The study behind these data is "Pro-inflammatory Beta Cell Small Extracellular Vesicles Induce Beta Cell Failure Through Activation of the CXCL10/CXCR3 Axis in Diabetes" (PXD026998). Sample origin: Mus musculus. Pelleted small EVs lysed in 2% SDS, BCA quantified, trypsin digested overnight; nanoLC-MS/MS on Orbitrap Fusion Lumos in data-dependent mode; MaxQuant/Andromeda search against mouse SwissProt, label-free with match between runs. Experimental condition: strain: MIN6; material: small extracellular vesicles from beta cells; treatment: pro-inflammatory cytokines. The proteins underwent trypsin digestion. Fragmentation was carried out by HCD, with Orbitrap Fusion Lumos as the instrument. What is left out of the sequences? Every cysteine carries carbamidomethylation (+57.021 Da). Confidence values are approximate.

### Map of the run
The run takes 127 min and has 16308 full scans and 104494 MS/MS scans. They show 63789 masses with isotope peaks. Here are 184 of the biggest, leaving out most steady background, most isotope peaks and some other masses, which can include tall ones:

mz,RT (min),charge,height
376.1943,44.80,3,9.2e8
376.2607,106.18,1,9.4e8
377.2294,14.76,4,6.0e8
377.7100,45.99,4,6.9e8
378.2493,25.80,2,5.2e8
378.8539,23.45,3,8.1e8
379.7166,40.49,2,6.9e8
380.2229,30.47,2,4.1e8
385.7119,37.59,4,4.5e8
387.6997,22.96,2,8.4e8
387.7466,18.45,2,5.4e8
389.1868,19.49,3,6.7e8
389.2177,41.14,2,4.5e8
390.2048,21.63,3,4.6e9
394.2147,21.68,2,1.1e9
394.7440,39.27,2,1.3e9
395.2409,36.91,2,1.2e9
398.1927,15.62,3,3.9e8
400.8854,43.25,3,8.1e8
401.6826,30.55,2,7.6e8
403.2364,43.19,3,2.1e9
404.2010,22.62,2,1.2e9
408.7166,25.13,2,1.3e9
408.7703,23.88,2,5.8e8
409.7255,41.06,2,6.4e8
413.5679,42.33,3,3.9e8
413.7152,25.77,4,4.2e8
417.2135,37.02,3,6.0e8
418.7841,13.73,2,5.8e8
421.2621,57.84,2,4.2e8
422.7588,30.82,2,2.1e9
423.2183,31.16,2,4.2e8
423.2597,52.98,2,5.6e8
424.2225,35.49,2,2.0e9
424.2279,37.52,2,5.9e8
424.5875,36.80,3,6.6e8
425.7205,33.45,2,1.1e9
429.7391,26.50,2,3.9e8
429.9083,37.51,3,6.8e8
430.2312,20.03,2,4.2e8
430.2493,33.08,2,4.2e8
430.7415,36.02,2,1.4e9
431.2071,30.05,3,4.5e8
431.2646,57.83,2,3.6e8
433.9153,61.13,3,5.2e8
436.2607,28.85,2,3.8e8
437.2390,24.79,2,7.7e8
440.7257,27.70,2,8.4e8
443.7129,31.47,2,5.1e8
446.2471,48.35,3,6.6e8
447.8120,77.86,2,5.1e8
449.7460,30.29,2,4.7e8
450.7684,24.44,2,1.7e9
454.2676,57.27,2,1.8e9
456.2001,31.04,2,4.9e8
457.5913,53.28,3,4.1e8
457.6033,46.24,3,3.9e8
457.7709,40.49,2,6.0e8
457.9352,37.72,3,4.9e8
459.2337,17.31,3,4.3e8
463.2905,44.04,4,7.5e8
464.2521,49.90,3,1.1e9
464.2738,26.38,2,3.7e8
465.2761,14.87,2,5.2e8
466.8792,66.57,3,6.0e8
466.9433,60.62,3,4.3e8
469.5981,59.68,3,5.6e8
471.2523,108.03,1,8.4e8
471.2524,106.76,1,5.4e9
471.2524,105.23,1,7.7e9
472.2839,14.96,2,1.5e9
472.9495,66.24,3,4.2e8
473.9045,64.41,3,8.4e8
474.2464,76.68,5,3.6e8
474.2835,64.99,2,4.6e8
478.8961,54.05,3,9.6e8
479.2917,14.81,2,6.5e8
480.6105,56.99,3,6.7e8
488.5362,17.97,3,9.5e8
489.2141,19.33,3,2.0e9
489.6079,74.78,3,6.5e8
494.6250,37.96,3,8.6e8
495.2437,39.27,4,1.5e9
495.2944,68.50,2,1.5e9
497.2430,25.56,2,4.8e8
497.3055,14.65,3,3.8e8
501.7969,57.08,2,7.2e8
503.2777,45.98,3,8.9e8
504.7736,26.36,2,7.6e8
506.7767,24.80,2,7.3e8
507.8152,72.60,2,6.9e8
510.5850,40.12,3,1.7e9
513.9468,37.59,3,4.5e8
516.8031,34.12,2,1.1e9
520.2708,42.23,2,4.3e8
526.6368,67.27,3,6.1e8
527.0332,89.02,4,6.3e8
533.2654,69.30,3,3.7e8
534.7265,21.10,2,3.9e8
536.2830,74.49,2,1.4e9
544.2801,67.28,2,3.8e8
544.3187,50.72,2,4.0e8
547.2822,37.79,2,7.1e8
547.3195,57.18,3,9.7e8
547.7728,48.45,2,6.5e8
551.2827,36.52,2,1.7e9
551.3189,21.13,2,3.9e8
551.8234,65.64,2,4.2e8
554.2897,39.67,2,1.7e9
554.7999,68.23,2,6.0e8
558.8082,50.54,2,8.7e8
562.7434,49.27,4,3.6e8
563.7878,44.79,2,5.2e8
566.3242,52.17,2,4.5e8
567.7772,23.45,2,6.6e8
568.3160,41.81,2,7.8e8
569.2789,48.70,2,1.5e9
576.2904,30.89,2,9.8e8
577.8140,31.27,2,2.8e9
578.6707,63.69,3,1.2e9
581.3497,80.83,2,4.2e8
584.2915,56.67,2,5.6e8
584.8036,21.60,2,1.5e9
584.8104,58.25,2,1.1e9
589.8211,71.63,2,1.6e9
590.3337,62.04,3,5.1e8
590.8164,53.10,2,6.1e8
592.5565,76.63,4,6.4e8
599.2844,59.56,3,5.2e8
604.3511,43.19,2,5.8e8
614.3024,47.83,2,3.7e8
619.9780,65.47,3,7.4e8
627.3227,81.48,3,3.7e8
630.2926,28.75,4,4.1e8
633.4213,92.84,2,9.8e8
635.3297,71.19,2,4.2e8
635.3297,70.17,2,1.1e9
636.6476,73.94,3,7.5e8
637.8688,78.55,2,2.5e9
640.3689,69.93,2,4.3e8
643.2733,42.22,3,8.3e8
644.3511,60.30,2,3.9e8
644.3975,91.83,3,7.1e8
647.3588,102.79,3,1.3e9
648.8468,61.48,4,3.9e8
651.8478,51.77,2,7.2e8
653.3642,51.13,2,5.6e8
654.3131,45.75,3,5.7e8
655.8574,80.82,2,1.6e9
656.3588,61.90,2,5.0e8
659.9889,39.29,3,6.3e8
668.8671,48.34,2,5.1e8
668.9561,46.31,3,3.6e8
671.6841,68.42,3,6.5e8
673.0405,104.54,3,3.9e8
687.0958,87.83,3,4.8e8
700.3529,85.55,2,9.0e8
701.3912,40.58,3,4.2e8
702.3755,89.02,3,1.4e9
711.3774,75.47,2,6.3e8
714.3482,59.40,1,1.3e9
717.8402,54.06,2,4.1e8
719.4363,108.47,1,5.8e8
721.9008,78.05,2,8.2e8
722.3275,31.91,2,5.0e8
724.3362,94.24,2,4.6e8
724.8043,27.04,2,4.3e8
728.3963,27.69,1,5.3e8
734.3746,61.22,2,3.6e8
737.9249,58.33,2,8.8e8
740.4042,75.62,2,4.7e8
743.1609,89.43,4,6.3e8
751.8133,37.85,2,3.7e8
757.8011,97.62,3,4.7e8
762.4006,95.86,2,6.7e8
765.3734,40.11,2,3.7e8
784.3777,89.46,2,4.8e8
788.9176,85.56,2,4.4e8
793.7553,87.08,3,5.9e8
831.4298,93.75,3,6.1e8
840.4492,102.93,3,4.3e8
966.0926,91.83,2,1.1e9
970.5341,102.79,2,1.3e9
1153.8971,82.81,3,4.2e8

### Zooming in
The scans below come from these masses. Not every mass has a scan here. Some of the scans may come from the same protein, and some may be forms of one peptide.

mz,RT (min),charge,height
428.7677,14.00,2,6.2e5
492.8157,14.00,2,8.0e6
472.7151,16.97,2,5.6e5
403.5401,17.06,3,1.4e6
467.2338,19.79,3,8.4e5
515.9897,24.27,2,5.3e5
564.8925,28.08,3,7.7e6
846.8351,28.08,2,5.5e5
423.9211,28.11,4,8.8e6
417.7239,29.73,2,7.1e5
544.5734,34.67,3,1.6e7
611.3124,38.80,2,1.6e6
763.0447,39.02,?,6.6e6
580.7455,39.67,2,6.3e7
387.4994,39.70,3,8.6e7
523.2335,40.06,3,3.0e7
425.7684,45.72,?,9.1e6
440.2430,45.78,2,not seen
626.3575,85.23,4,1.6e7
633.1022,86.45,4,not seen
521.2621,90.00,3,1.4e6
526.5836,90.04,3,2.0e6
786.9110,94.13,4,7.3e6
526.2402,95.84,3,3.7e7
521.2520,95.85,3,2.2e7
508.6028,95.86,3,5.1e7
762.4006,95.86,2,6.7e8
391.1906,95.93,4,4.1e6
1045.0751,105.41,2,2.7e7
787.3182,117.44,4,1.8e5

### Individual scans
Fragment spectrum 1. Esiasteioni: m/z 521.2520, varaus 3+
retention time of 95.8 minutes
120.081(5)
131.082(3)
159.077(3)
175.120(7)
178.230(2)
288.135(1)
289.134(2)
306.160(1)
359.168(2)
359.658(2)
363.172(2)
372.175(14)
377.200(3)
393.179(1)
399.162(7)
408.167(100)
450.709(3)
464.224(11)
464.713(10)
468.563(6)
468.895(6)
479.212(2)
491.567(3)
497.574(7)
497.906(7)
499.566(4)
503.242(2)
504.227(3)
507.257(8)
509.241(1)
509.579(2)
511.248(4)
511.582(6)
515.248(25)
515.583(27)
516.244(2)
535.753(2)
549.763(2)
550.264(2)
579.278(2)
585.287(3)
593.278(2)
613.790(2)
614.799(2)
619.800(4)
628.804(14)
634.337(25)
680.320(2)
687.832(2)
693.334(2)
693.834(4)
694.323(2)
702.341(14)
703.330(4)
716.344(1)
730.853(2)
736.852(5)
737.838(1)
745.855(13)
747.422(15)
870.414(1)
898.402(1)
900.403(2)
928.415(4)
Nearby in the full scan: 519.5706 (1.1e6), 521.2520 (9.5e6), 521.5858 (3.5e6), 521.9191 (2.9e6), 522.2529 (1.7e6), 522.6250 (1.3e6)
Candidates, best first:
1. ASFSVLGDILGSAMR and a calcium ion in place of two protons (+37.947 Da), position not fixed by the fragments, probability 90%
Fragment matches: 120.081 = immonium F; 131.082 = a2; 159.077 = b2; 175.120 = y1; 288.135 = b3-H2O; 289.134 = y2-NH3; 306.160 = y2; 377.200 = y3; 393.179 = b4; 450.709 = y8^2; 464.224 = y4; 468.563 = y13^3; 468.895 = y13^3 iso1; 479.212 = y9^2; 497.574 = y14^3; 497.906 = y14^3 iso1; 503.242 = y5-H2O; 504.227 = y5-NH3; 515.248 = p-H2O^3; 515.583 = p-NH3^3; 535.753 = y10^2; 585.287 = y11^2; 619.800 = y12-H2O^2; 628.804 = y12^2; 634.337 = y6; 693.334 = y13-H2O^2; 693.834 = y13-NH3^2; 702.341 = y13^2; 736.852 = y14-H2O^2; 745.855 = y14^2; 747.422 = y7; 900.403 = y8; 928.415 = b9

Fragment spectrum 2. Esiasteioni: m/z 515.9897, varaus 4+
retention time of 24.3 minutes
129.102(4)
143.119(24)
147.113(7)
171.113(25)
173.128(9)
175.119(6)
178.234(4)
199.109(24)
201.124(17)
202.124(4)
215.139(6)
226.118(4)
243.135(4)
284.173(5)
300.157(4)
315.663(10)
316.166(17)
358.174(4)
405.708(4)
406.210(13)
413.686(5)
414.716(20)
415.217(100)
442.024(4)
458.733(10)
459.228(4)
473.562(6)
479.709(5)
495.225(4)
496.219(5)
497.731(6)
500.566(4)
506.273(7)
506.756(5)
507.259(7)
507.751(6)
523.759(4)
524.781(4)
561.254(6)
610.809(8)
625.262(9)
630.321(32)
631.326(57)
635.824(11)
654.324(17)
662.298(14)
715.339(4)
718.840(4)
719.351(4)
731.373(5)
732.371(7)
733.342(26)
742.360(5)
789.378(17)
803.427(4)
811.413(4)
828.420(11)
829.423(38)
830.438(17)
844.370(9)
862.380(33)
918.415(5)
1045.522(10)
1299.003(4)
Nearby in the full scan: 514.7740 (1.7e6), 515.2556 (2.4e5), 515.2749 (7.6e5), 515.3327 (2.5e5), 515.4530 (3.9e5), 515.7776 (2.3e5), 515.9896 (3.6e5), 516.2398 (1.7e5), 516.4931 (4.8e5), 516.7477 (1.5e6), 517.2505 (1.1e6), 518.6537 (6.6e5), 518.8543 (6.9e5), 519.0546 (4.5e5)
Candidates, best first:
1. DAHATEESGDSRAHSSYLK, probability 90%
Protein: Cellular tumor antigen p53 (Tp53, P02340)
Fragment matches: 129.102 = y1-H2O; 147.113 = y1; 496.219 = b5; 524.781 = y9^2; 610.809 = y11^2; 625.262 = b6; 654.324 = y12^2; 718.840 = y13^2
Another precursor seems to contribute: GLEATDDSPK, 2+, precursor 516.75. Ions: 171.113 = b2; 300.157 = b3; 561.254 = y5; 662.298 = y6; 733.342 = y7; 862.380 = y8

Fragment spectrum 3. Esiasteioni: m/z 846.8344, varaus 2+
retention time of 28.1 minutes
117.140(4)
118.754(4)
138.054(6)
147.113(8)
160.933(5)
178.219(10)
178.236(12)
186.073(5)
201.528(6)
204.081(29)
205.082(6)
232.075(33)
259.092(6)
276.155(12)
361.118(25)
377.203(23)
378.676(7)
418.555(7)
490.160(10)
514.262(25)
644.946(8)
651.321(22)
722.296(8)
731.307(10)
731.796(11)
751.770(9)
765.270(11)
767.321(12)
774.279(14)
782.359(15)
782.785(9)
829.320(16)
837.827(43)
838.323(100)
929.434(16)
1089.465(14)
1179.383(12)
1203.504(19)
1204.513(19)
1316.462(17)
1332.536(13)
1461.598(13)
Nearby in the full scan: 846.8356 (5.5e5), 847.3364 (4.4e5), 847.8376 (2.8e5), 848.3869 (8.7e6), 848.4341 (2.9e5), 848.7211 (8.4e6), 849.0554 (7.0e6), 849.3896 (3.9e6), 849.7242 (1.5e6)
Candidates, best first:
1. CAEENCFMHHTEK, probability 99%
Fragment matches: 147.113 = y1; 204.081 = a2; 232.075 = b2; 259.092 = int(EE); 276.155 = y2; 361.118 = b3; 377.203 = y3; 490.160 = b4; 514.262 = y4; 651.321 = y5; 722.296 = y11-H2O^2; 731.307 = y11^2; 765.270 = b12-NH3^2; 782.359 = y6; 837.827 = p-H2O^2; 838.323 = p-NH3^2; 929.434 = y7; 1089.465 = y8; 1203.504 = y9; 1204.513 = y9 iso1; 1316.462 = b10; 1332.536 = y10; 1461.598 = y11

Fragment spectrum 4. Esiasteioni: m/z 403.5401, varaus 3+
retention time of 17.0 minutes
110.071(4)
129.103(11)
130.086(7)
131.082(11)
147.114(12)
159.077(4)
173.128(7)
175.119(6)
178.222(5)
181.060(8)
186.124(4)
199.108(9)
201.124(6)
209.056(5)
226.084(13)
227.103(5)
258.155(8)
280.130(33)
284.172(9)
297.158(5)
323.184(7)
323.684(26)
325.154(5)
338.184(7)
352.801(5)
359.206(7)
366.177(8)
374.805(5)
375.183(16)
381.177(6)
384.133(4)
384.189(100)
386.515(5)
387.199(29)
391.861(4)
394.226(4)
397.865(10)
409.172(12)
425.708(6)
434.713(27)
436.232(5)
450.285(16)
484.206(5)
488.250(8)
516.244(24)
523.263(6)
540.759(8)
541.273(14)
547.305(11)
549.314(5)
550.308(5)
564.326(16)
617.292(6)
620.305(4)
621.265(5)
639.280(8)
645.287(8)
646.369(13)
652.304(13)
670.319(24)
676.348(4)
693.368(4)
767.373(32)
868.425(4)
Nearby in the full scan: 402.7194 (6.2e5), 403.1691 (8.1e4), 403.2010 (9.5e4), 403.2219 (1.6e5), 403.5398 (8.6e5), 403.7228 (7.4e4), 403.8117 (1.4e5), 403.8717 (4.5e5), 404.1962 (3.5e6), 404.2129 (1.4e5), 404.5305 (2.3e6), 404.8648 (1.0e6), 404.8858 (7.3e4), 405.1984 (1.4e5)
Candidates, best first:
1. RTEEENFRK, probability 99%
Protein: Cellular tumor antigen p53 (Tp53, P02340)
Fragment matches: 129.103 = y1-H2O; 130.086 = y1-NH3; 147.114 = y1; 258.155 = b2; 338.184 = y5-H2O^2; 359.206 = a3; 387.199 = b3; 397.865 = p-NH3^3; 450.285 = y3; 488.250 = a4; 516.244 = b4; 547.305 = y4-NH3; 564.326 = y4; 617.292 = a5; 645.287 = b5; 676.348 = y5-NH3; 693.368 = y5

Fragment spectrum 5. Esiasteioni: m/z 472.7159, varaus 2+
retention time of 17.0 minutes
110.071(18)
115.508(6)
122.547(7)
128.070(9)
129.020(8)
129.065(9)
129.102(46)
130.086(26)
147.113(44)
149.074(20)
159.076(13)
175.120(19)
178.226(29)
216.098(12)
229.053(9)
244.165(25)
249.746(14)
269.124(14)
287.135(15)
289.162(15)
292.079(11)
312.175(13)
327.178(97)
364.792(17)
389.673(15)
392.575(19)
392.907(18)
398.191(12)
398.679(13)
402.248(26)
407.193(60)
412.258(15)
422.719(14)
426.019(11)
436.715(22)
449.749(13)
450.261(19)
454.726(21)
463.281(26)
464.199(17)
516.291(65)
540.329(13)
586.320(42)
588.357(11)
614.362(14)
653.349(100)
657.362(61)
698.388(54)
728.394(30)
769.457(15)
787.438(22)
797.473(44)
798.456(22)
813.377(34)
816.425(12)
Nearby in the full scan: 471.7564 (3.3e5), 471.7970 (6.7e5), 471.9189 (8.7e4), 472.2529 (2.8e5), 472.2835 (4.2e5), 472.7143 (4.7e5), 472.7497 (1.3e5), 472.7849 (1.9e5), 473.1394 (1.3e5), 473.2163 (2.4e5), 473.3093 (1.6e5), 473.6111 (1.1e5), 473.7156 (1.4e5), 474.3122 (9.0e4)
Candidates, best first:
1. MCHNINR, probability 99%
Protein: GMP synthase [glutamine-hydrolyzing] (Gmps, Q3THK7)
Fragment matches: 110.071 = immonium H; 175.120 = y1; 289.162 = y2; 292.079 = b2; 327.178 = y5^2; 398.679 = y6-NH3^2; 402.248 = y3; 407.193 = y6^2; 464.199 = p-NH3^2; 516.291 = y4; 653.349 = y5; 813.377 = y6
Another precursor seems to contribute: GASAASSPAPK, 2+, precursor 472.25. Ions: 129.065 = b2; 147.113 = y1; 216.098 = b3; 244.165 = y2; 287.135 = b4; 412.258 = y4; 586.320 = y6; 657.362 = y7; 728.394 = y8

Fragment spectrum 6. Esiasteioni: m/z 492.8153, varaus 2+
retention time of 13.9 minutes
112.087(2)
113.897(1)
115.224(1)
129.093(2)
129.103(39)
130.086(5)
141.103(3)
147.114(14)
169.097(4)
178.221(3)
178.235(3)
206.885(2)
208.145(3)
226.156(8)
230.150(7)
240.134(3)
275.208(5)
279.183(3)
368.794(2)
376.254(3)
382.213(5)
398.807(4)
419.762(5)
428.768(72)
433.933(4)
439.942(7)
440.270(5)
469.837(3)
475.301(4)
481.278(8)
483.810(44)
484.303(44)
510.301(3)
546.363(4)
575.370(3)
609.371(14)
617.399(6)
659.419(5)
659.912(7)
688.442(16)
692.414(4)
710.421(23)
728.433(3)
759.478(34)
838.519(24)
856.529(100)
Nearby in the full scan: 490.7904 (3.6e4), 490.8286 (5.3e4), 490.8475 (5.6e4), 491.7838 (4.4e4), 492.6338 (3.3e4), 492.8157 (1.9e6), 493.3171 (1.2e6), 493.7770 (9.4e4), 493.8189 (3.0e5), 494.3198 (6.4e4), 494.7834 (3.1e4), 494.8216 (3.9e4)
Candidates, best first:
1. KPAAAAVTKK, probability 99%
Protein: Histone H1.2 (H1-2, P15864)
Fragment matches: 129.103 = y1-H2O; 130.086 = y1-NH3; 141.103 = int(PA-CO); 147.114 = y1; 169.097 = int(PA); 208.145 = b2-H2O; 226.156 = b2; 230.150 = int(TK); 240.134 = int(PAA); 275.208 = y2; 279.183 = b3-H2O; 376.254 = y3; 382.213 = int(PAAAA); 419.762 = b9^2; 428.768 = y9^2; 481.278 = int(PAAAAV); 483.810 = p-H2O^2; 484.303 = p-NH3^2; 510.301 = b6; 546.363 = y5; 609.371 = b7; 617.399 = y6; 688.442 = y7; 692.414 = b8-H2O; 710.421 = b8; 759.478 = y8; 838.519 = b9; 856.529 = y9

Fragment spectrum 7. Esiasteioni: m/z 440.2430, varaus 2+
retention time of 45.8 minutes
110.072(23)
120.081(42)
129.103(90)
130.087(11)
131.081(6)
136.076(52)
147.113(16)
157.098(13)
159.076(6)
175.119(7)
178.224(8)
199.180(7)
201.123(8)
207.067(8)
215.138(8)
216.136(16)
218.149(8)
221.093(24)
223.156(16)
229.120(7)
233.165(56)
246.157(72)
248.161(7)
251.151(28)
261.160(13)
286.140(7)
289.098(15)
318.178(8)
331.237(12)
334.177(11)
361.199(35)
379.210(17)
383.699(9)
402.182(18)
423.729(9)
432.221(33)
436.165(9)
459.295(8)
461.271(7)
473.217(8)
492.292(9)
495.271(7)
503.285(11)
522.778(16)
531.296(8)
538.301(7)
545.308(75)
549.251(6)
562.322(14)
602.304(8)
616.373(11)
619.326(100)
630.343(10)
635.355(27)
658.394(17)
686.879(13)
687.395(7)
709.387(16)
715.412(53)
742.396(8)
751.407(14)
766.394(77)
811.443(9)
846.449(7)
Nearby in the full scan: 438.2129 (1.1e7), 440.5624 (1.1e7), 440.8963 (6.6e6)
Candidates, best first:
1. LFCQLAK, probability 99%
Protein: Cellular tumor antigen p53 (Tp53, P02340)
Fragment matches: 120.081 = immonium F; 129.103 = y1-H2O; 130.087 = y1-NH3; 147.113 = y1; 201.123 = y2-NH3; 218.149 = y2; 233.165 = a2; 261.160 = b2; 331.237 = y3; 383.699 = y6^2; 402.182 = int(CQL); 436.165 = int(FCQ); 459.295 = y4; 473.217 = int(CQLA); 549.251 = b4; 602.304 = y5-NH3; 619.326 = y5; 766.394 = y6
Another precursor seems to contribute: YGILADAR, 2+, precursor 439.74. Ions: 175.119 = y1; 221.093 = b2; 246.157 = y2; 334.177 = b3; 432.221 = y4; 545.308 = y5; 658.394 = y6; 715.412 = y7

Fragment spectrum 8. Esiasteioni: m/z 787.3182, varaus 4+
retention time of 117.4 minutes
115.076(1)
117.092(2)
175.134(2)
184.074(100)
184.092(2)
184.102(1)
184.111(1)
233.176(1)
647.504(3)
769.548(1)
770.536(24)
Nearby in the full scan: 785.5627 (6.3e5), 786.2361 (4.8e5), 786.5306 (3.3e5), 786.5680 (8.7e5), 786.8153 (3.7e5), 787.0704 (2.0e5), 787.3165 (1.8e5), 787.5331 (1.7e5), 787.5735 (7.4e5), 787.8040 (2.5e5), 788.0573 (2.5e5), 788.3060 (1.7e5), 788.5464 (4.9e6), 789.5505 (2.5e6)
Candidates, best first: no reliable match

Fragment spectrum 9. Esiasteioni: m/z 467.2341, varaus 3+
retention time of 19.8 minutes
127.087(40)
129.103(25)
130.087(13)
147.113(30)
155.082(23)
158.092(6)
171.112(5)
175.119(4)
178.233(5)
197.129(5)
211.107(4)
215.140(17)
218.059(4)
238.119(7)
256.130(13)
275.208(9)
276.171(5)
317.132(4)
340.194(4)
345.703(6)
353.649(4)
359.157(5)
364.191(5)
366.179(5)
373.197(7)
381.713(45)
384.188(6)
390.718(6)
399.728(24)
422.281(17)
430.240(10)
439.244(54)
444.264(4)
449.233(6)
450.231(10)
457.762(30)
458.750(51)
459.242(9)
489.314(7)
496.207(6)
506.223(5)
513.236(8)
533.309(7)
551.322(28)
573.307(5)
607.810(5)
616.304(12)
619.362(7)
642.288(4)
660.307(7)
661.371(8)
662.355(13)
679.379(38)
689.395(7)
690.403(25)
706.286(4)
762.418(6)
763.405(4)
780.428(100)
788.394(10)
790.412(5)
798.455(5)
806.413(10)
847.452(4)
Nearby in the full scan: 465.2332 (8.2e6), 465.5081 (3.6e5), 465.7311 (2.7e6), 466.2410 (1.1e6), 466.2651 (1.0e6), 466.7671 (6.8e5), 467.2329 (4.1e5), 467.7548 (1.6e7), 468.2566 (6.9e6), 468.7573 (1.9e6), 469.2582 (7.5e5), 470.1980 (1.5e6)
Candidates, best first:
1. NATEADPKETAPR, probability 90%
Protein: Condensin complex subunit 1 (Ncapd2, Q8K2Z4)
Fragment matches: 158.092 = a2; 175.119 = y1; 390.718 = y7-H2O^2; 399.728 = y7^2; 444.264 = y4; 573.307 = y5; 607.810 = y11^2; 780.428 = y7-H2O; 798.455 = y7
Another precursor seems to contribute: GPTQEFKK, 2+, precursor 467.75. Ions: 147.113 = y1; 155.082 = b2; 256.130 = b3; 275.208 = y2; 422.281 = y3; 513.236 = b5; 551.322 = y4; 660.307 = b6

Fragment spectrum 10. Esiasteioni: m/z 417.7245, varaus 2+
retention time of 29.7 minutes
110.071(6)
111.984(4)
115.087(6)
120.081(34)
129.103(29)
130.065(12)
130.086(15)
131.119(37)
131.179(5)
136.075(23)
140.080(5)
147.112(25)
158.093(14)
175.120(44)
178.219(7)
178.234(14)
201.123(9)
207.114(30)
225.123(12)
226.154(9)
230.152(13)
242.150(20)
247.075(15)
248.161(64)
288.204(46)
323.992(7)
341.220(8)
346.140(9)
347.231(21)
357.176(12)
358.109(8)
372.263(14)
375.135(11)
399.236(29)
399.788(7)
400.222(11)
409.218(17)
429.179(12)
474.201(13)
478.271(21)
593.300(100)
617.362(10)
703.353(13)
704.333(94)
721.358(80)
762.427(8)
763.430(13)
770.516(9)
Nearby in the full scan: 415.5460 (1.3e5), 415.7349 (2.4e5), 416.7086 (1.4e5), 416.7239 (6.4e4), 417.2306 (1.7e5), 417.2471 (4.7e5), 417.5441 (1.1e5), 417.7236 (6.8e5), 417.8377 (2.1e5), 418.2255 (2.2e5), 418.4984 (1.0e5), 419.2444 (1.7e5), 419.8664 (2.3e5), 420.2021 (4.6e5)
Candidates, best first:
1. LQDMVTK, probability 99%
Protein: Condensin complex subunit 1 (Ncapd2, Q8K2Z4) (or a close relative)
Fragment matches: 129.103 = y1-H2O; 130.086 = y1-NH3; 147.112 = y1; 201.123 = int(VT); 225.123 = b2-NH3; 230.152 = y2-H2O; 242.150 = b2; 247.075 = int(DM); 248.161 = y2; 347.231 = y3; 357.176 = b3; 375.135 = int(QDM); 474.201 = int(QDMV); 478.271 = y4; 593.300 = y5; 703.353 = y6-H2O; 704.333 = y6-NH3; 721.358 = y6

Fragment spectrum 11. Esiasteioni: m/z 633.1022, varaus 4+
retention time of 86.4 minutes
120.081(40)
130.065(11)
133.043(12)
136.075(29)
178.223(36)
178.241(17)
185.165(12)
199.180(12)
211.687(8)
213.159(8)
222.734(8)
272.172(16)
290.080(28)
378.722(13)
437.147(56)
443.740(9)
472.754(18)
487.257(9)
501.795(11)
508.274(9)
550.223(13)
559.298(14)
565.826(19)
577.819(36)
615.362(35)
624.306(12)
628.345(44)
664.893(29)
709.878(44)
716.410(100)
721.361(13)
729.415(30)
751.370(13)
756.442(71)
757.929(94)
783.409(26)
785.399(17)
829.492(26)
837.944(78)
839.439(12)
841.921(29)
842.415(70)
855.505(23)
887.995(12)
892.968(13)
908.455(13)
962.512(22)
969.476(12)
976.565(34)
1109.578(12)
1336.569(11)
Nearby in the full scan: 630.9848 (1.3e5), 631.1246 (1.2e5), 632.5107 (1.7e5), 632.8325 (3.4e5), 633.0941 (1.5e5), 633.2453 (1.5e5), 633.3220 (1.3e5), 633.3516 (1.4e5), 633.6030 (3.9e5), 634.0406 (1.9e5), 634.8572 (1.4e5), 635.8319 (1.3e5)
Candidates, best first:
1. LRPLFEVCGEVVQIRPIFSNR, probability 90%
Protein: Spliceosome associated factor 3, U4/U6 recycling protein (Sart3, Q9JLI8)
Fragment matches: 120.081 = immonium F; 133.043 = immonium C(cam); 378.722 = b6^2; 487.257 = int(PLFE); 501.795 = y8^2; 508.274 = b8^2; 565.826 = y9^2; 615.362 = y10^2; 664.893 = y11^2; 729.415 = y12^2; 756.442 = b6; 757.929 = y13^2; 837.944 = y14^2; 855.505 = b7
Another precursor seems to contribute: CEFLPFLSPR, 2+, precursor 633.32. Ions: 272.172 = y2; 290.080 = b2; 437.147 = b3; 716.410 = y6; 829.492 = y7; 976.565 = y8

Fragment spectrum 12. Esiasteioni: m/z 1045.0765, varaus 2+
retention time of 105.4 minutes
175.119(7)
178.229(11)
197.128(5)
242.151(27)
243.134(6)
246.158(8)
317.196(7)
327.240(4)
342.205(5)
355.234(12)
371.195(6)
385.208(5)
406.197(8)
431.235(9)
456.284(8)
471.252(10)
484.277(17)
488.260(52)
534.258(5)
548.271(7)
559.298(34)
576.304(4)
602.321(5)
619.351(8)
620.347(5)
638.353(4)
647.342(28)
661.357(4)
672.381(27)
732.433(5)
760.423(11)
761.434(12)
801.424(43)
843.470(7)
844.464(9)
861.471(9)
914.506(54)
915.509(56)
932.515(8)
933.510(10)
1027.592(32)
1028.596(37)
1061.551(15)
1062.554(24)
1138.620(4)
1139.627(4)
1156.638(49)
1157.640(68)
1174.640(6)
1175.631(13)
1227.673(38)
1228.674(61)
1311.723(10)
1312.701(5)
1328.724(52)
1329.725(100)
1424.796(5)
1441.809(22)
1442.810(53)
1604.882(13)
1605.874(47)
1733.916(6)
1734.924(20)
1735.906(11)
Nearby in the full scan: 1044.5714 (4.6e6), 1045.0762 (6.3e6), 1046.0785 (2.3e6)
Candidates, best first:
1. VAALTFEANVLAELEKSGAR, probability 80%
Protein: Ras-related protein Rab-34 (Q3TV85), if the peptide is right
Fragment matches: 175.119 = y1; 242.151 = b3; 246.158 = y2; 327.240 = a4; 355.234 = b4; 456.284 = b5; 647.342 = y6; 760.423 = y7; 915.509 = y17-H2O^2; 1312.701 = b13-NH3; 1329.725 = b13; 1424.796 = b14-H2O; 1442.810 = b14; 1734.924 = y16

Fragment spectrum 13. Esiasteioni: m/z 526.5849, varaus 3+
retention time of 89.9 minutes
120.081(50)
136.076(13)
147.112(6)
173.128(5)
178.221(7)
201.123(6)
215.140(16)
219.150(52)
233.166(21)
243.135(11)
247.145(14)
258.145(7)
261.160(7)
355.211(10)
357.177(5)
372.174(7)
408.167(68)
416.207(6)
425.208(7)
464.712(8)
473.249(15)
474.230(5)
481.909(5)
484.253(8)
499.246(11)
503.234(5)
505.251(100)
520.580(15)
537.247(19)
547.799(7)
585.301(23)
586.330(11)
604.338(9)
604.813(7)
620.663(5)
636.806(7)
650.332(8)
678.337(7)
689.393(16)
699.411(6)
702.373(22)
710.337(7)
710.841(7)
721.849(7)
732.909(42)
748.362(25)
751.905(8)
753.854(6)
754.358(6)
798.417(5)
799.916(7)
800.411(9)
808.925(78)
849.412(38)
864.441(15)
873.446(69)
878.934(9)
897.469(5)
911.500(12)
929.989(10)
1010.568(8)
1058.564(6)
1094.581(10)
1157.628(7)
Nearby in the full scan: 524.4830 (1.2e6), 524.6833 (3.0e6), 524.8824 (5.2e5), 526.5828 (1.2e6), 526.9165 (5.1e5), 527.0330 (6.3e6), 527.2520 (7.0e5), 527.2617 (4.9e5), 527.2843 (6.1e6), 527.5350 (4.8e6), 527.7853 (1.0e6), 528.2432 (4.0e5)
Candidates, best first:
1. ASFSVLGDILGSAM[Oxidation]R, carrying a calcium ion in place of two protons (+37.947 Da) at an undetermined site, probability 40%
Fragment matches: 120.081 = immonium F; 473.249 = y5-CH4SO; 505.251 = p-CH4SO^3; 520.580 = p-H2O^3; 537.247 = y5; 586.330 = y6-CH4SO; 636.806 = y12^2; 650.332 = y6; 678.337 = y13-CH4SO^2; 710.337 = y13^2; 710.841 = y13^2 iso1; 753.854 = y14^2; 754.358 = y14^2 iso1

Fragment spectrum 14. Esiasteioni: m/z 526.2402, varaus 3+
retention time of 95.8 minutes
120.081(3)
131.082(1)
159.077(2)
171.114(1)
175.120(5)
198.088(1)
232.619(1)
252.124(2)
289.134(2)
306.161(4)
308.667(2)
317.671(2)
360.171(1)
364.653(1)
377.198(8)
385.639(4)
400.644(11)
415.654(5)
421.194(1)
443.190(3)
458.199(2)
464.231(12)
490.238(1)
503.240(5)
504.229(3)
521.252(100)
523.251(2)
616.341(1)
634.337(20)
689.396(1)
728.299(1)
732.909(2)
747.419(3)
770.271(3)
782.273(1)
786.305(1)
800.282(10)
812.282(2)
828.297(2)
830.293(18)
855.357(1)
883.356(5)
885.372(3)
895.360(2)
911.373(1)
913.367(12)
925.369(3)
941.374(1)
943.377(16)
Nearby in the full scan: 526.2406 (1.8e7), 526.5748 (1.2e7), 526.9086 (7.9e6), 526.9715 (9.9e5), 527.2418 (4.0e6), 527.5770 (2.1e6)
Relative to scan 1, the neutral mass is about 14.96 Da heavier. Recurring here: scan 1's b2, y1, y2, y3, y4, y6 and y7. Moved by the same mass: scan 1's b9 to 943.377.
Candidates, best first:
1. ASFSVLGDILGSAMR with an iron(III) ion in place of three protons (+52.911 Da); the site is not settled, probability 90%
Fragment matches: 120.081 = immonium F; 131.082 = a2; 159.077 = b2; 171.114 = int(LG); 175.120 = y1; 232.619 = y4^2; 252.124 = y5-H2O^2; 289.134 = y2-NH3; 306.161 = y2; 308.667 = y6-H2O^2; 317.671 = y6^2; 360.171 = y3-NH3; 377.198 = y3; 464.231 = y4; 503.240 = y5-H2O; 504.229 = y5-NH3; 521.252 = y5; 634.337 = y6; 747.419 = y7; 812.282 = b8-H2O; 830.293 = b8; 925.369 = b9-H2O; 943.377 = b9

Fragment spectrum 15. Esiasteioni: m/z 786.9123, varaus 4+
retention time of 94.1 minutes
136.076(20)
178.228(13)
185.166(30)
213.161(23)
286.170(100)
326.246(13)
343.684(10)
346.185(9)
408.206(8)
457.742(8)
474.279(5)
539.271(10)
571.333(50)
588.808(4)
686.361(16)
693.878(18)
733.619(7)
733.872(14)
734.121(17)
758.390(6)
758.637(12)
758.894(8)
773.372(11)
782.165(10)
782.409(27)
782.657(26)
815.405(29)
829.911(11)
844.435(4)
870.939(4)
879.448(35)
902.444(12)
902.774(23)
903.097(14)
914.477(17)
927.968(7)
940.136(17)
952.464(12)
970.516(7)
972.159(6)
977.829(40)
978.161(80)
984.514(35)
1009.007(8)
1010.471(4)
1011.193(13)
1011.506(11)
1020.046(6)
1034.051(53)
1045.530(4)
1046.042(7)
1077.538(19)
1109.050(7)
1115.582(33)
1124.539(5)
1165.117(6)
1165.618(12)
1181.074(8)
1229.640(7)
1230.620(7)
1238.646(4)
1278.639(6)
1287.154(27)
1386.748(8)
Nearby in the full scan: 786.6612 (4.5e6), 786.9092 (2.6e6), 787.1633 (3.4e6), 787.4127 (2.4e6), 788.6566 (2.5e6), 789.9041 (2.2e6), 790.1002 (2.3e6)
Candidates, best first:
1. LELSCLTPYPIGREAPAGLERATDTGTPR with an M+3 precursor, probability 30%
Protein: Transcription factor HIVEP3 (Hivep3, A2A884), if the peptide is right
Fragment matches: 136.076 = immonium Y; 815.405 = b14^2; 914.477 = b8; 927.968 = y18^2; 984.514 = y19^2; 1011.506 = b19-NH3^2; 1020.046 = b19^2; 1077.538 = b9

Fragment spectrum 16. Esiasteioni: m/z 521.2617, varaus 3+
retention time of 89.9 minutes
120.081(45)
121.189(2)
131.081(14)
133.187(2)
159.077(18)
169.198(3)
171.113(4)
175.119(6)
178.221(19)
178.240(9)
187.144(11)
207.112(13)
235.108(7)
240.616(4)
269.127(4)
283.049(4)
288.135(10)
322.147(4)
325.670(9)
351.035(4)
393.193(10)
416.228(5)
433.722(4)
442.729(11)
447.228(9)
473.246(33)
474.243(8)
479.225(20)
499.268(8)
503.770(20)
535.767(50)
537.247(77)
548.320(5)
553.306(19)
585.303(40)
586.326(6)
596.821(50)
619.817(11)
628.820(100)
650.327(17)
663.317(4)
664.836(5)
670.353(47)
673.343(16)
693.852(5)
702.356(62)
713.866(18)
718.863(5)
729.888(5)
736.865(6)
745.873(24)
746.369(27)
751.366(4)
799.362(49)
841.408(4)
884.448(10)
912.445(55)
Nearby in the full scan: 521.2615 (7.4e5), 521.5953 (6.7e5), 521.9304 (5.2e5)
The same precursor as scan 1, but 6 min earlier. A modification may sit on another residue here, which would move the fragments between the two sites. Recurring here: scan 1's b2, y1 and y13^2.
Candidates, best first:
1. ASFSVLGDILGSAM[Oxidation]R, carrying a sodium ion in place of a proton (+21.982 Da) at an undetermined site, probability 90%
Fragment matches: 120.081 = immonium F; 131.081 = a2; 159.077 = b2; 171.113 = int(LG); 175.119 = y1; 207.112 = int(SF-CO); 235.108 = int(SF); 240.616 = y4^2; 269.127 = y5^2; 288.135 = b3-H2O; 325.670 = y6^2; 393.193 = y3; 416.228 = y4-CH4SO; 447.228 = y9-CH4SO^2; 473.246 = y5-CH4SO; 479.225 = y9^2; 503.770 = y10-CH4SO^2; 535.767 = y10^2; 537.247 = y5; 553.306 = y11-CH4SO^2; 585.303 = y11^2; 596.821 = y12-CH4SO^2; 619.817 = y12-H2O^2; 628.820 = y12^2; 650.327 = y6; 670.353 = y13-CH4SO^2; 702.356 = y13^2; 713.866 = y14-CH4SO^2; 736.865 = y14-H2O^2; 745.873 = y14^2; 746.369 = y14^2 iso1; 799.362 = b8; 884.448 = a9; 912.445 = b9

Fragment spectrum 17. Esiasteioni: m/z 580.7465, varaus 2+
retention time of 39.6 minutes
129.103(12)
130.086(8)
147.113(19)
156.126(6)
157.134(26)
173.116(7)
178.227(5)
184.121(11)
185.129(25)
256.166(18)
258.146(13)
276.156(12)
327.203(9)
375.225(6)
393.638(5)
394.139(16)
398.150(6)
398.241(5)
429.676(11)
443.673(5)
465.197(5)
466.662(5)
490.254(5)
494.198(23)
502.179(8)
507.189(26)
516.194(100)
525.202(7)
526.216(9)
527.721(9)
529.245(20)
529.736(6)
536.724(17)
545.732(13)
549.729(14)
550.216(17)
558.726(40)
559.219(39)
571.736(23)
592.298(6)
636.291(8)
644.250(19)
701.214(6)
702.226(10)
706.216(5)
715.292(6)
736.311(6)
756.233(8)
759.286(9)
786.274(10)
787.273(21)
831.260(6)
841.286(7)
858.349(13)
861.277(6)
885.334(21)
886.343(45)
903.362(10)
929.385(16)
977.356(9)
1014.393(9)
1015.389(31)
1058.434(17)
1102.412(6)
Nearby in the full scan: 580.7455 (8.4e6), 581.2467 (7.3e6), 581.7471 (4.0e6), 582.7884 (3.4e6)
Candidates, best first:
1. ALAAAGYDVEK, carrying an iron(III) ion in place of three protons (+52.911 Da) at an undetermined site, probability 90%
Protein: Histone H1.2 (H1-2, P15864) (or a close relative)
Fragment matches: 129.103 = y1-H2O; 130.086 = y1-NH3; 147.113 = y1; 157.134 = a2; 185.129 = b2; 256.166 = b3; 258.146 = y2-H2O; 276.156 = y2; 327.203 = b4; 375.225 = y3; 398.241 = b5; 571.736 = p-H2O^2; 885.334 = b9

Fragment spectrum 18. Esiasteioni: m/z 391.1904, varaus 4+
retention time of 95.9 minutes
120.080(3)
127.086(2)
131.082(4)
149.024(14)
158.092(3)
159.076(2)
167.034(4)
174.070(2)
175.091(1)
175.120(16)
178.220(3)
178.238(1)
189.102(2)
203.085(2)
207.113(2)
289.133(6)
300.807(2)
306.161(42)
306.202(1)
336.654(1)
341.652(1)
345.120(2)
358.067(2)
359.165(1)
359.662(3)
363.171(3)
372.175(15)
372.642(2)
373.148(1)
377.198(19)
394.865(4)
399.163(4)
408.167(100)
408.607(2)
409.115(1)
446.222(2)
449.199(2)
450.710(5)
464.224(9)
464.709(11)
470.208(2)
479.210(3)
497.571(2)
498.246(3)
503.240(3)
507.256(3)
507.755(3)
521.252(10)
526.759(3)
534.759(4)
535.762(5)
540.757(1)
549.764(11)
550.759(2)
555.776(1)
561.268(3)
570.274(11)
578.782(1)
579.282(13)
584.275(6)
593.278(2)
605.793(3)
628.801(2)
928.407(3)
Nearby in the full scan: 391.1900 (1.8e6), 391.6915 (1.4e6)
The same neutral mass as scan 1, at another charge and at about the same time. Recurring here: that scan's b9, y1, y2, y3, y4, y9^2, y10^2 and y12^2.
Candidates, best first:
1. ASFSVLGDILGSAMR + a calcium ion in place of two protons (+37.947 Da) (site open), probability 90%
Fragment matches: 120.080 = immonium F; 131.082 = a2; 158.092 = y1-NH3; 159.076 = b2; 175.120 = y1; 189.102 = y3^2; 289.133 = y2-NH3; 306.161 = y2; 377.198 = y3; 446.222 = y4-H2O; 464.224 = y4; 470.208 = y9-H2O^2; 479.210 = y9^2; 503.240 = y5-H2O; 521.252 = y5; 535.762 = y10^2; 628.801 = y12^2; 928.407 = b9

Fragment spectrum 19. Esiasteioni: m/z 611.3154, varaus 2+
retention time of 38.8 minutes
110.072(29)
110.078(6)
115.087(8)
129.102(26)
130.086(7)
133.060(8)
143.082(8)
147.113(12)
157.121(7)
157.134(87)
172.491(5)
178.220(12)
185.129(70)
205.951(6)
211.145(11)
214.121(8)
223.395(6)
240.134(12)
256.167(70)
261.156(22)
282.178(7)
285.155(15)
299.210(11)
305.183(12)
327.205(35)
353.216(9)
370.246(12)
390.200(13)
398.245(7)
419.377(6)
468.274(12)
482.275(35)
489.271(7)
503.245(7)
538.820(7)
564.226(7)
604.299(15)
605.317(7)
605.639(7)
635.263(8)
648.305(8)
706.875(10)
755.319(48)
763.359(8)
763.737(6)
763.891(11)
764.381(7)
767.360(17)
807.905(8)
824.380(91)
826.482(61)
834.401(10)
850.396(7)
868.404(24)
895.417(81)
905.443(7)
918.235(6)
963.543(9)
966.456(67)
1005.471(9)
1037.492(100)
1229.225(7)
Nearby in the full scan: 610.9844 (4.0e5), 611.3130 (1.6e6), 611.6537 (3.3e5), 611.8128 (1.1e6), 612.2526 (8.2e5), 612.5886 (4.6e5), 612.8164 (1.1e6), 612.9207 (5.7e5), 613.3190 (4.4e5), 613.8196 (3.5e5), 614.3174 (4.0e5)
Against scan 17, this peptide measures about 61.14 Da heavier. The peaks in common include that scan's b2, b3, b4 and b5.
Candidates, best first:
1. ALAAAGYDVEKN, probability 90%
Protein: Histone H1.2 (H1-2, P15864) (or a close relative)
Fragment matches: 115.087 = int(AA-CO); 133.060 = y1; 143.082 = int(AA); 157.134 = a2; 185.129 = b2; 214.121 = int(AAA); 256.167 = b3; 261.156 = y2; 299.210 = a4; 327.205 = b4; 370.246 = a5; 390.200 = y3; 398.245 = b5; 489.271 = y4; 604.299 = y5; 767.360 = y6; 824.380 = y7; 895.417 = y8; 966.456 = y9; 1037.492 = y10

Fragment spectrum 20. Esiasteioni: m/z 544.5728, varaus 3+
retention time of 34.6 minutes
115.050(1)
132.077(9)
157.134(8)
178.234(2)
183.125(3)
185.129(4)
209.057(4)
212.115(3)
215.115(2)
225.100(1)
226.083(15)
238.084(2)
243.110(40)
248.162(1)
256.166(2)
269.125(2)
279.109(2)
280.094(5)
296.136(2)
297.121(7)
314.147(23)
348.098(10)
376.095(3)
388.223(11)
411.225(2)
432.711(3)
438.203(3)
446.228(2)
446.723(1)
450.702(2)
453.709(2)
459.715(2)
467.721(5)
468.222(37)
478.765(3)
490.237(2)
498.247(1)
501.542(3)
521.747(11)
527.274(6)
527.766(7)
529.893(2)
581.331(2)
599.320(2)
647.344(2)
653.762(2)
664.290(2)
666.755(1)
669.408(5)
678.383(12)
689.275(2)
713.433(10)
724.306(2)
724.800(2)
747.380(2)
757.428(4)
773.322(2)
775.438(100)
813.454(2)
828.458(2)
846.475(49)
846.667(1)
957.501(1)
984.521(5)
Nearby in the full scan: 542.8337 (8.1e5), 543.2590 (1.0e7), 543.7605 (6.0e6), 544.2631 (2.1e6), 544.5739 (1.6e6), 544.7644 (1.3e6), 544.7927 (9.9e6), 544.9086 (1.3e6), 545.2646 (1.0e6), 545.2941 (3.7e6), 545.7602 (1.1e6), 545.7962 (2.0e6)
Candidates, best first: unidentified

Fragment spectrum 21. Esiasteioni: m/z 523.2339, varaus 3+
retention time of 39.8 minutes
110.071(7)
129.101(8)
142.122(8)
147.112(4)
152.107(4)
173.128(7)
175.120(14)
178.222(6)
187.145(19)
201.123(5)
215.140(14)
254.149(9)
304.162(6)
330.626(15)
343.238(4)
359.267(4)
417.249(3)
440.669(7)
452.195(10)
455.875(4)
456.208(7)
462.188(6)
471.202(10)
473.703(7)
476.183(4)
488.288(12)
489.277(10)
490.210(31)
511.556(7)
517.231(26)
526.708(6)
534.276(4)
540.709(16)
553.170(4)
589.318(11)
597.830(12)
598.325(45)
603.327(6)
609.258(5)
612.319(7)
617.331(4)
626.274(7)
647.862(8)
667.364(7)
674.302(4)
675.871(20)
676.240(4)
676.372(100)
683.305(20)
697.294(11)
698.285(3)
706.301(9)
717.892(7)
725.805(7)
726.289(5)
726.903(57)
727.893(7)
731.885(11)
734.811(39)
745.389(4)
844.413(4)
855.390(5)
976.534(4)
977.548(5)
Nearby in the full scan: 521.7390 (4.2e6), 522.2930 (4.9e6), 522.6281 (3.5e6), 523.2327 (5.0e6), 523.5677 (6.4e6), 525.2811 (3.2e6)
Candidates, best first:
1. VGGHAAEYGAEALER plus a calcium ion in place of two protons (+37.947 Da), site not determined, probability 90%
Fragment matches: 110.071 = immonium H; 129.101 = a2; 175.120 = y1; 304.162 = y2; 330.626 = b7^2; 417.249 = y3; 440.669 = b9^2; 452.195 = y12^3; 471.202 = y13^3; 476.183 = b10^2; 488.288 = y4; 490.210 = y14^3; 517.231 = p-H2O^3; 540.709 = b11^2; 609.258 = y11^2; 617.331 = y5; 697.294 = b14^2; 706.301 = y13^2; 725.805 = y14-H2O^2; 726.289 = y14-NH3^2; 734.811 = y14^2; 745.389 = y7

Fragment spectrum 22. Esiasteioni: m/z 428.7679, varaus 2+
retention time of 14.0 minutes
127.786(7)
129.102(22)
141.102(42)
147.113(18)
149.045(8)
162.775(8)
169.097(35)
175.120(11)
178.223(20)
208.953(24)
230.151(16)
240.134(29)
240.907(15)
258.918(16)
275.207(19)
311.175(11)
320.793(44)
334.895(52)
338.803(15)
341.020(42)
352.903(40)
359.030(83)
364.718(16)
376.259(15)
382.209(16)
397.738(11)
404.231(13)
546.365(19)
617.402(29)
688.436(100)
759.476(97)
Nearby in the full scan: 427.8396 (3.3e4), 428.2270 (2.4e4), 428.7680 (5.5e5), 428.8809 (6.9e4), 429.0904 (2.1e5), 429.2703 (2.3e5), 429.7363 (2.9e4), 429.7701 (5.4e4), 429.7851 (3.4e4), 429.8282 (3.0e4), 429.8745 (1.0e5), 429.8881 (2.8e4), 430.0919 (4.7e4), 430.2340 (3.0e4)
Relative to scan 6, this peptide measures about 128.09 Da lighter. Shared peaks include that scan's y1, y2, y3, y5, y6, y7 and y8. Moved by the same mass: that scan's b6 to 382.209 (b5 here).
Candidates, best first:
1. PAAAAVTKK, probability 99%
Protein: Histone H1.2 (H1-2, P15864)
Fragment matches: 129.102 = y1-H2O; 141.102 = a2; 147.113 = y1; 169.097 = b2; 230.151 = int(TK); 240.134 = b3; 275.207 = y2; 311.175 = b4; 376.259 = y3; 382.209 = b5; 546.365 = y5; 617.402 = y6; 688.436 = y7; 759.476 = y8

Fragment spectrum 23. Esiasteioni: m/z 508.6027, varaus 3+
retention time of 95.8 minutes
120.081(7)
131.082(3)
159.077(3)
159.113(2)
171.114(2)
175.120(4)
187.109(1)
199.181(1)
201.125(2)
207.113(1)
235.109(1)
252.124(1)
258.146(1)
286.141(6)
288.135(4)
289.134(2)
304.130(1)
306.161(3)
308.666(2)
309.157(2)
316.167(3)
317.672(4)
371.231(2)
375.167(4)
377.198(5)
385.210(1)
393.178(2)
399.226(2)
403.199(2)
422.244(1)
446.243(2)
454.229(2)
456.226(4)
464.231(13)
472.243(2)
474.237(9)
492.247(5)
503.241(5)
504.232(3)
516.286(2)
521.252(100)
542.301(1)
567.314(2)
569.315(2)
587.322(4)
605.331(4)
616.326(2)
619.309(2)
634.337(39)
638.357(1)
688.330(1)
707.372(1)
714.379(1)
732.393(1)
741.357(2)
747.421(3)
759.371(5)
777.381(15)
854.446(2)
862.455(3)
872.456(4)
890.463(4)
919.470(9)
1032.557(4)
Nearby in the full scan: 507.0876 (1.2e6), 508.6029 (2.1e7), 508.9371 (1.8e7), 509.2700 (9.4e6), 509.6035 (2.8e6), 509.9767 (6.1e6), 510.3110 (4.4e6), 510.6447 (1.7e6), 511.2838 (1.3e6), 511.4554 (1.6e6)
Relative to scan 18, this peptide measures about 37.95 Da lighter. Recurring here: that scan's b2, y1, y2, y3, y4 and y5. Shifted by that mass: that scan's b9 to 890.463.
Candidates, best first:
1. ASFSVLGDILGSAMR, probability 99%
Fragment matches: 120.081 = immonium F; 131.082 = a2; 159.077 = b2; 159.113 = int(SV-CO); 171.114 = int(LG); 175.120 = y1; 187.109 = int(SV); 207.113 = int(SF-CO); 235.109 = int(SF); 252.124 = y5-H2O^2; 258.146 = int(LGS); 286.141 = int(LGD); 288.135 = b3-H2O; 289.134 = y2-NH3; 306.161 = y2; 308.666 = y6-H2O^2; 309.157 = y6-NH3^2; 317.672 = y6^2; 371.231 = int(ILGS); 375.167 = b4-H2O; 377.198 = y3; 385.210 = int(VLGD); 393.178 = b4; 399.226 = int(LGDI); 464.231 = y4; 474.237 = b5-H2O; 492.247 = b5; 503.241 = y5-H2O; 521.252 = y5; 587.322 = b6-H2O; 605.331 = b6; 616.326 = y6-H2O; 634.337 = y6; 747.421 = y7; 759.371 = b8-H2O; 777.381 = b8; 862.455 = y8; 872.456 = b9-H2O; 890.463 = b9; 919.470 = y9; 1032.557 = y10

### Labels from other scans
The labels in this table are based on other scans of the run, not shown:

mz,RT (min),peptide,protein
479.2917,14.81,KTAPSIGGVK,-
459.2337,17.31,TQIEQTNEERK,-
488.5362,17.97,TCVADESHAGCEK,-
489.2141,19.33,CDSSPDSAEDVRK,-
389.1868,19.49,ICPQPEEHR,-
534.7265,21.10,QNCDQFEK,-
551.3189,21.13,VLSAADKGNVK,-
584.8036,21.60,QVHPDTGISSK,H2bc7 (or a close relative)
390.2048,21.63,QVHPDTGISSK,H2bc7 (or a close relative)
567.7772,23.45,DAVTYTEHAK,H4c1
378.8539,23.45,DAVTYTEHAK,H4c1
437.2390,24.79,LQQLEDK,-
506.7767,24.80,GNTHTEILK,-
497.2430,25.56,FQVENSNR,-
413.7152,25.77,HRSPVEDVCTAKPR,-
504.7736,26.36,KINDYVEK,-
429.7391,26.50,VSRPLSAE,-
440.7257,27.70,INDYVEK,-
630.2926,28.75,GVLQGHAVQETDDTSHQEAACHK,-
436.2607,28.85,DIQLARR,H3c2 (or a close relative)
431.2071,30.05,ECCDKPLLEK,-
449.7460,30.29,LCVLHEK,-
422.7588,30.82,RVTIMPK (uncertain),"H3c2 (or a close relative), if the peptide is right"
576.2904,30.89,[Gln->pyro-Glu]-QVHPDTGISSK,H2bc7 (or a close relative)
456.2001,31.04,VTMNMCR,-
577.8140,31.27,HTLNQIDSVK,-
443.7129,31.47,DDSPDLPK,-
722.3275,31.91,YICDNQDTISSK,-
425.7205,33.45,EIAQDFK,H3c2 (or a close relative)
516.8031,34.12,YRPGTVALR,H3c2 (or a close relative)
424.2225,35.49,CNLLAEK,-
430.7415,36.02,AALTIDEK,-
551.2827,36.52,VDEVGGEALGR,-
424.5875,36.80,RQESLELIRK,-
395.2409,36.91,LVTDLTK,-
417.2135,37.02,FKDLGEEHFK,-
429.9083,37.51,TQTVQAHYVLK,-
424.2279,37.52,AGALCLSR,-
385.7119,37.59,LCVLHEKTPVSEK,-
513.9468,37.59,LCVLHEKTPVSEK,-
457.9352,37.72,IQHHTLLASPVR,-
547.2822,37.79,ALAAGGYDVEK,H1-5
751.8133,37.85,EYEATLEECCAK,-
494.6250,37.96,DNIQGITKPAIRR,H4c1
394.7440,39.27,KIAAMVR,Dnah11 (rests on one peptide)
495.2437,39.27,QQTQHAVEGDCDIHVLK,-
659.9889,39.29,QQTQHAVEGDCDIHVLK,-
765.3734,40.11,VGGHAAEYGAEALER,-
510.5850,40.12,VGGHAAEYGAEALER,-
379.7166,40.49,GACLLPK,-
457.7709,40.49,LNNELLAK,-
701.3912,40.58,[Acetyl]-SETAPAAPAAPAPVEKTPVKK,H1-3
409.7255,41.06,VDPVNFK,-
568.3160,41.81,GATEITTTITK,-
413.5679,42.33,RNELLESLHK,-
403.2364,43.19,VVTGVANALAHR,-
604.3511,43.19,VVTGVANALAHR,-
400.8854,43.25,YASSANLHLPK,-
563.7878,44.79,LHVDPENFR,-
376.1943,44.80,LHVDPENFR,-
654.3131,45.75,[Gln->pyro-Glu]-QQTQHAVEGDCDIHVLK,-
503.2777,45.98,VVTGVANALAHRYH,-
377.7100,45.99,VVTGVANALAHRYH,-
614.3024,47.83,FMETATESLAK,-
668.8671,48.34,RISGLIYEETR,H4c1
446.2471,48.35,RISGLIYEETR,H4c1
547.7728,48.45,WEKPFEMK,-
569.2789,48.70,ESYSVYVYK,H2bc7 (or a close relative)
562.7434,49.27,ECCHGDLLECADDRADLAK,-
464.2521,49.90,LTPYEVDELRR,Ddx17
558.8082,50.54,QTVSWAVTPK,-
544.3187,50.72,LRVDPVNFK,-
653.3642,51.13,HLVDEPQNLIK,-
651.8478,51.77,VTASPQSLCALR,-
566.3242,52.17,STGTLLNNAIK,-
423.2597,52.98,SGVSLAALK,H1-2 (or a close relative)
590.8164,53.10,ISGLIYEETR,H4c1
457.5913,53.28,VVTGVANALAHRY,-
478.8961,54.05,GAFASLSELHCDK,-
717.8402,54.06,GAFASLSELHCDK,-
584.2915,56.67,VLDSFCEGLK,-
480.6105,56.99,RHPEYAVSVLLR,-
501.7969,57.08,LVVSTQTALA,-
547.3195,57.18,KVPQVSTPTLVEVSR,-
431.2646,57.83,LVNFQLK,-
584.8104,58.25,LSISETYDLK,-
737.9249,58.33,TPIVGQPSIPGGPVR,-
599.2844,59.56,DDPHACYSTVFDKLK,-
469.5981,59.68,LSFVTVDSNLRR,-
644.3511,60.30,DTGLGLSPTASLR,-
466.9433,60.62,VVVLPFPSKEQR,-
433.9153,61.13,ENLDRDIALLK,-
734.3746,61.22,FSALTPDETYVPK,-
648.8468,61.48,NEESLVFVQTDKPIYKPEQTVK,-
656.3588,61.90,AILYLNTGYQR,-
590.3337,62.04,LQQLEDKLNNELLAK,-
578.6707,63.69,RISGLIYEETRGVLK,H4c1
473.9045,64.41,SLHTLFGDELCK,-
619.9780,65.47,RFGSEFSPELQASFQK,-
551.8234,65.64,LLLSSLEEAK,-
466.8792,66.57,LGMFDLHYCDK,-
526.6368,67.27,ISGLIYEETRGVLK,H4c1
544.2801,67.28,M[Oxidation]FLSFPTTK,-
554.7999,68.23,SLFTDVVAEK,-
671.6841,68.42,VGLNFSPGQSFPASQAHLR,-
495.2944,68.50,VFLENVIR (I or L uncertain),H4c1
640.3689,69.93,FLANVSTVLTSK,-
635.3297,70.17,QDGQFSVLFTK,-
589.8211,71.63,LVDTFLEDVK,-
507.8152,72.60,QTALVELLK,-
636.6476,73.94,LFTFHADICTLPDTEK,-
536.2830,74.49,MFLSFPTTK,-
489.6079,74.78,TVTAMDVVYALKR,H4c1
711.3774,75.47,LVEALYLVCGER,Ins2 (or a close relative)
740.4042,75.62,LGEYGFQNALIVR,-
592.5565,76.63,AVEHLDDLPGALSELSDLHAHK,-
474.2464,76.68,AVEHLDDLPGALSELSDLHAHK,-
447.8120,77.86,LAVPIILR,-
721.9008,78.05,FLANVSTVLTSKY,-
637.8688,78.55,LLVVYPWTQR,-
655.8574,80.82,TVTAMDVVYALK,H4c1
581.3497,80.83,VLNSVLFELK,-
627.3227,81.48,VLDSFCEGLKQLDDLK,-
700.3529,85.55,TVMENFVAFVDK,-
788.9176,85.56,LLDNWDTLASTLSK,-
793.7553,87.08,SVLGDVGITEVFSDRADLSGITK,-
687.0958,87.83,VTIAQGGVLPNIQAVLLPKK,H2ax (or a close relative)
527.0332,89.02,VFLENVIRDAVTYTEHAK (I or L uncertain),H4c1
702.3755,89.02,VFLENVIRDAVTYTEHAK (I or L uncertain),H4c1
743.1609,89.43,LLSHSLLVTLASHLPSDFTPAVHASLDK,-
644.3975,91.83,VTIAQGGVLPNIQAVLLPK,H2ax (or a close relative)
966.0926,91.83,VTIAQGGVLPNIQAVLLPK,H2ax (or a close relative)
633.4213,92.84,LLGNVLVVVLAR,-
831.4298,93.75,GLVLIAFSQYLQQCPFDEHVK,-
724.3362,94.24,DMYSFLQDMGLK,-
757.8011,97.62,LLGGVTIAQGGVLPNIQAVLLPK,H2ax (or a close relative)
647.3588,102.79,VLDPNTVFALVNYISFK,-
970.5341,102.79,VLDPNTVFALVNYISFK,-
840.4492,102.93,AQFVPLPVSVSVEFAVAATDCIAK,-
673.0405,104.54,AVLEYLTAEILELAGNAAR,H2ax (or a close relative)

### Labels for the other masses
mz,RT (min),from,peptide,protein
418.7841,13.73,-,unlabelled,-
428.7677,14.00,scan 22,PAAAAVTKK,H1-2
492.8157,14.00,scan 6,KPAAAAVTKK,H1-2
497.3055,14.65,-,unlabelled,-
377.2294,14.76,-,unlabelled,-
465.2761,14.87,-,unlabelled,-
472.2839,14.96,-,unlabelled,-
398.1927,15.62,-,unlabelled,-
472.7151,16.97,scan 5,MCHNINR,Gmps
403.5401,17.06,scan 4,RTEEENFRK,Tp53
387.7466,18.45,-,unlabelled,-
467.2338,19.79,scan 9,NATEADPKETAPR,Ncapd2
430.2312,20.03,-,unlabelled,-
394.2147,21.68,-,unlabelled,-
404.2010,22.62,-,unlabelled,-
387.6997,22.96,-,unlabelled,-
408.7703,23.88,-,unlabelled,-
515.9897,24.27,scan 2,DAHATEESGDSRAHSSYLK,Tp53
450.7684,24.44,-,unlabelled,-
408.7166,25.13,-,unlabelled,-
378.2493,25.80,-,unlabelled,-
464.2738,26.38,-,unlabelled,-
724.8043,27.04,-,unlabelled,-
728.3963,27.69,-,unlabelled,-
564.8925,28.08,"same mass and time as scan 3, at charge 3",CAEENCFMHHTEK,-
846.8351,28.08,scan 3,CAEENCFMHHTEK,-
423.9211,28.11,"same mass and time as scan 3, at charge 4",CAEENCFMHHTEK,-
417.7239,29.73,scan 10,LQDMVTK,Ncapd2 (or a close relative)
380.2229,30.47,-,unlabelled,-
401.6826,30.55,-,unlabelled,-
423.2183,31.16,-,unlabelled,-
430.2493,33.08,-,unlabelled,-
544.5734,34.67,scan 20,unlabelled,-
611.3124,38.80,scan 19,ALAAAGYDVEKN,H1-2 (or a close relative)
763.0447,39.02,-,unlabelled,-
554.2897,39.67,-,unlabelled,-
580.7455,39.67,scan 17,"ALAAAGYDVEK and an iron(III) ion in place of three protons (+52.911 Da), position not fixed by the fragments",H1-2 (or a close relative)
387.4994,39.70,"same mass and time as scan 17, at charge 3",ALAAAGYDVEK + an iron(III) ion in place of three protons (+52.911 Da) (site open),H1-2 (or a close relative)
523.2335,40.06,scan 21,VGGHAAEYGAEALER + a calcium ion in place of two protons (+37.947 Da) (site open),-
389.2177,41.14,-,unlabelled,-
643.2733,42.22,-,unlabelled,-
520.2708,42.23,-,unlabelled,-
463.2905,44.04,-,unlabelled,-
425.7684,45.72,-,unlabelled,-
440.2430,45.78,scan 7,LFCQLAK,Tp53
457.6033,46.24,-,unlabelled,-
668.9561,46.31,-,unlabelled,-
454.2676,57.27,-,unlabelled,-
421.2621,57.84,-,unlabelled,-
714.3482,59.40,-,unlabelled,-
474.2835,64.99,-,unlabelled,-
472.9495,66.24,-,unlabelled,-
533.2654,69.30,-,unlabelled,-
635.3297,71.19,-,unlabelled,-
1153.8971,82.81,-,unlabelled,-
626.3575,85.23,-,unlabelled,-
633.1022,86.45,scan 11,LRPLFEVCGEVVQIRPIFSNR,Sart3
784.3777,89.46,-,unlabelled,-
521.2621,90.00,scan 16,ASFSVLGDILGSAM[Oxidation]R with a sodium ion in place of a proton (+21.982 Da) (unlocalised),-
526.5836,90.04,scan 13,ASFSVLGDILGSAM[Oxidation]R + a calcium ion in place of two protons (+37.947 Da) (site open) (only a guess),-
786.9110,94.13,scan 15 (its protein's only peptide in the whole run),LELSCLTPYPIGREAPAGLERATDTGTPR with an M+3 precursor (only a guess),"Hivep3, if the peptide is right (rests on one peptide)"
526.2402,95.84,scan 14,ASFSVLGDILGSAMR + an iron(III) ion in place of three protons (+52.911 Da) (site open),-
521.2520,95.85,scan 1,"ASFSVLGDILGSAMR and a calcium ion in place of two protons (+37.947 Da), position not fixed by the fragments",-
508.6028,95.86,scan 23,ASFSVLGDILGSAMR,-
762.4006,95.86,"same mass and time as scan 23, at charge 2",ASFSVLGDILGSAMR,-
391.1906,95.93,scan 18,ASFSVLGDILGSAMR with a calcium ion in place of two protons (+37.947 Da); the site is not settled,-
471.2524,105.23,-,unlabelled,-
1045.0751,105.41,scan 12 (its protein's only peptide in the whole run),VAALTFEANVLAELEKSGAR (uncertain),"Ras-related protein Rab-34 (Q3TV85), if the peptide is right (rests on one peptide)"
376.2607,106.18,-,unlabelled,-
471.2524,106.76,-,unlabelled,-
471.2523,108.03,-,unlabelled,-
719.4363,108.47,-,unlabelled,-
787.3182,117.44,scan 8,unlabelled,-

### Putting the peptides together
- Scans 2, 4 and 7: 3 peptides of Cellular tumor antigen p53 (Tp53, P02340). These scans cover residues 130-136, 280-288 and 349-367 of its 390 residues.
- Scans 6, 17, 19 and 22: 4 peptides of Histone H1.2 (H1-2, P15864). These scans cover residues 65-76 and 160-169 of its 212 residues. 2 of the peptides could also come from a close relative.
- Scans 9 and 10: 2 peptides of Condensin complex subunit 1 (Ncapd2, Q8K2Z4). These scans cover residues 839-845 and 894-906 of its 1392 residues. 1 of the peptides could also come from a close relative.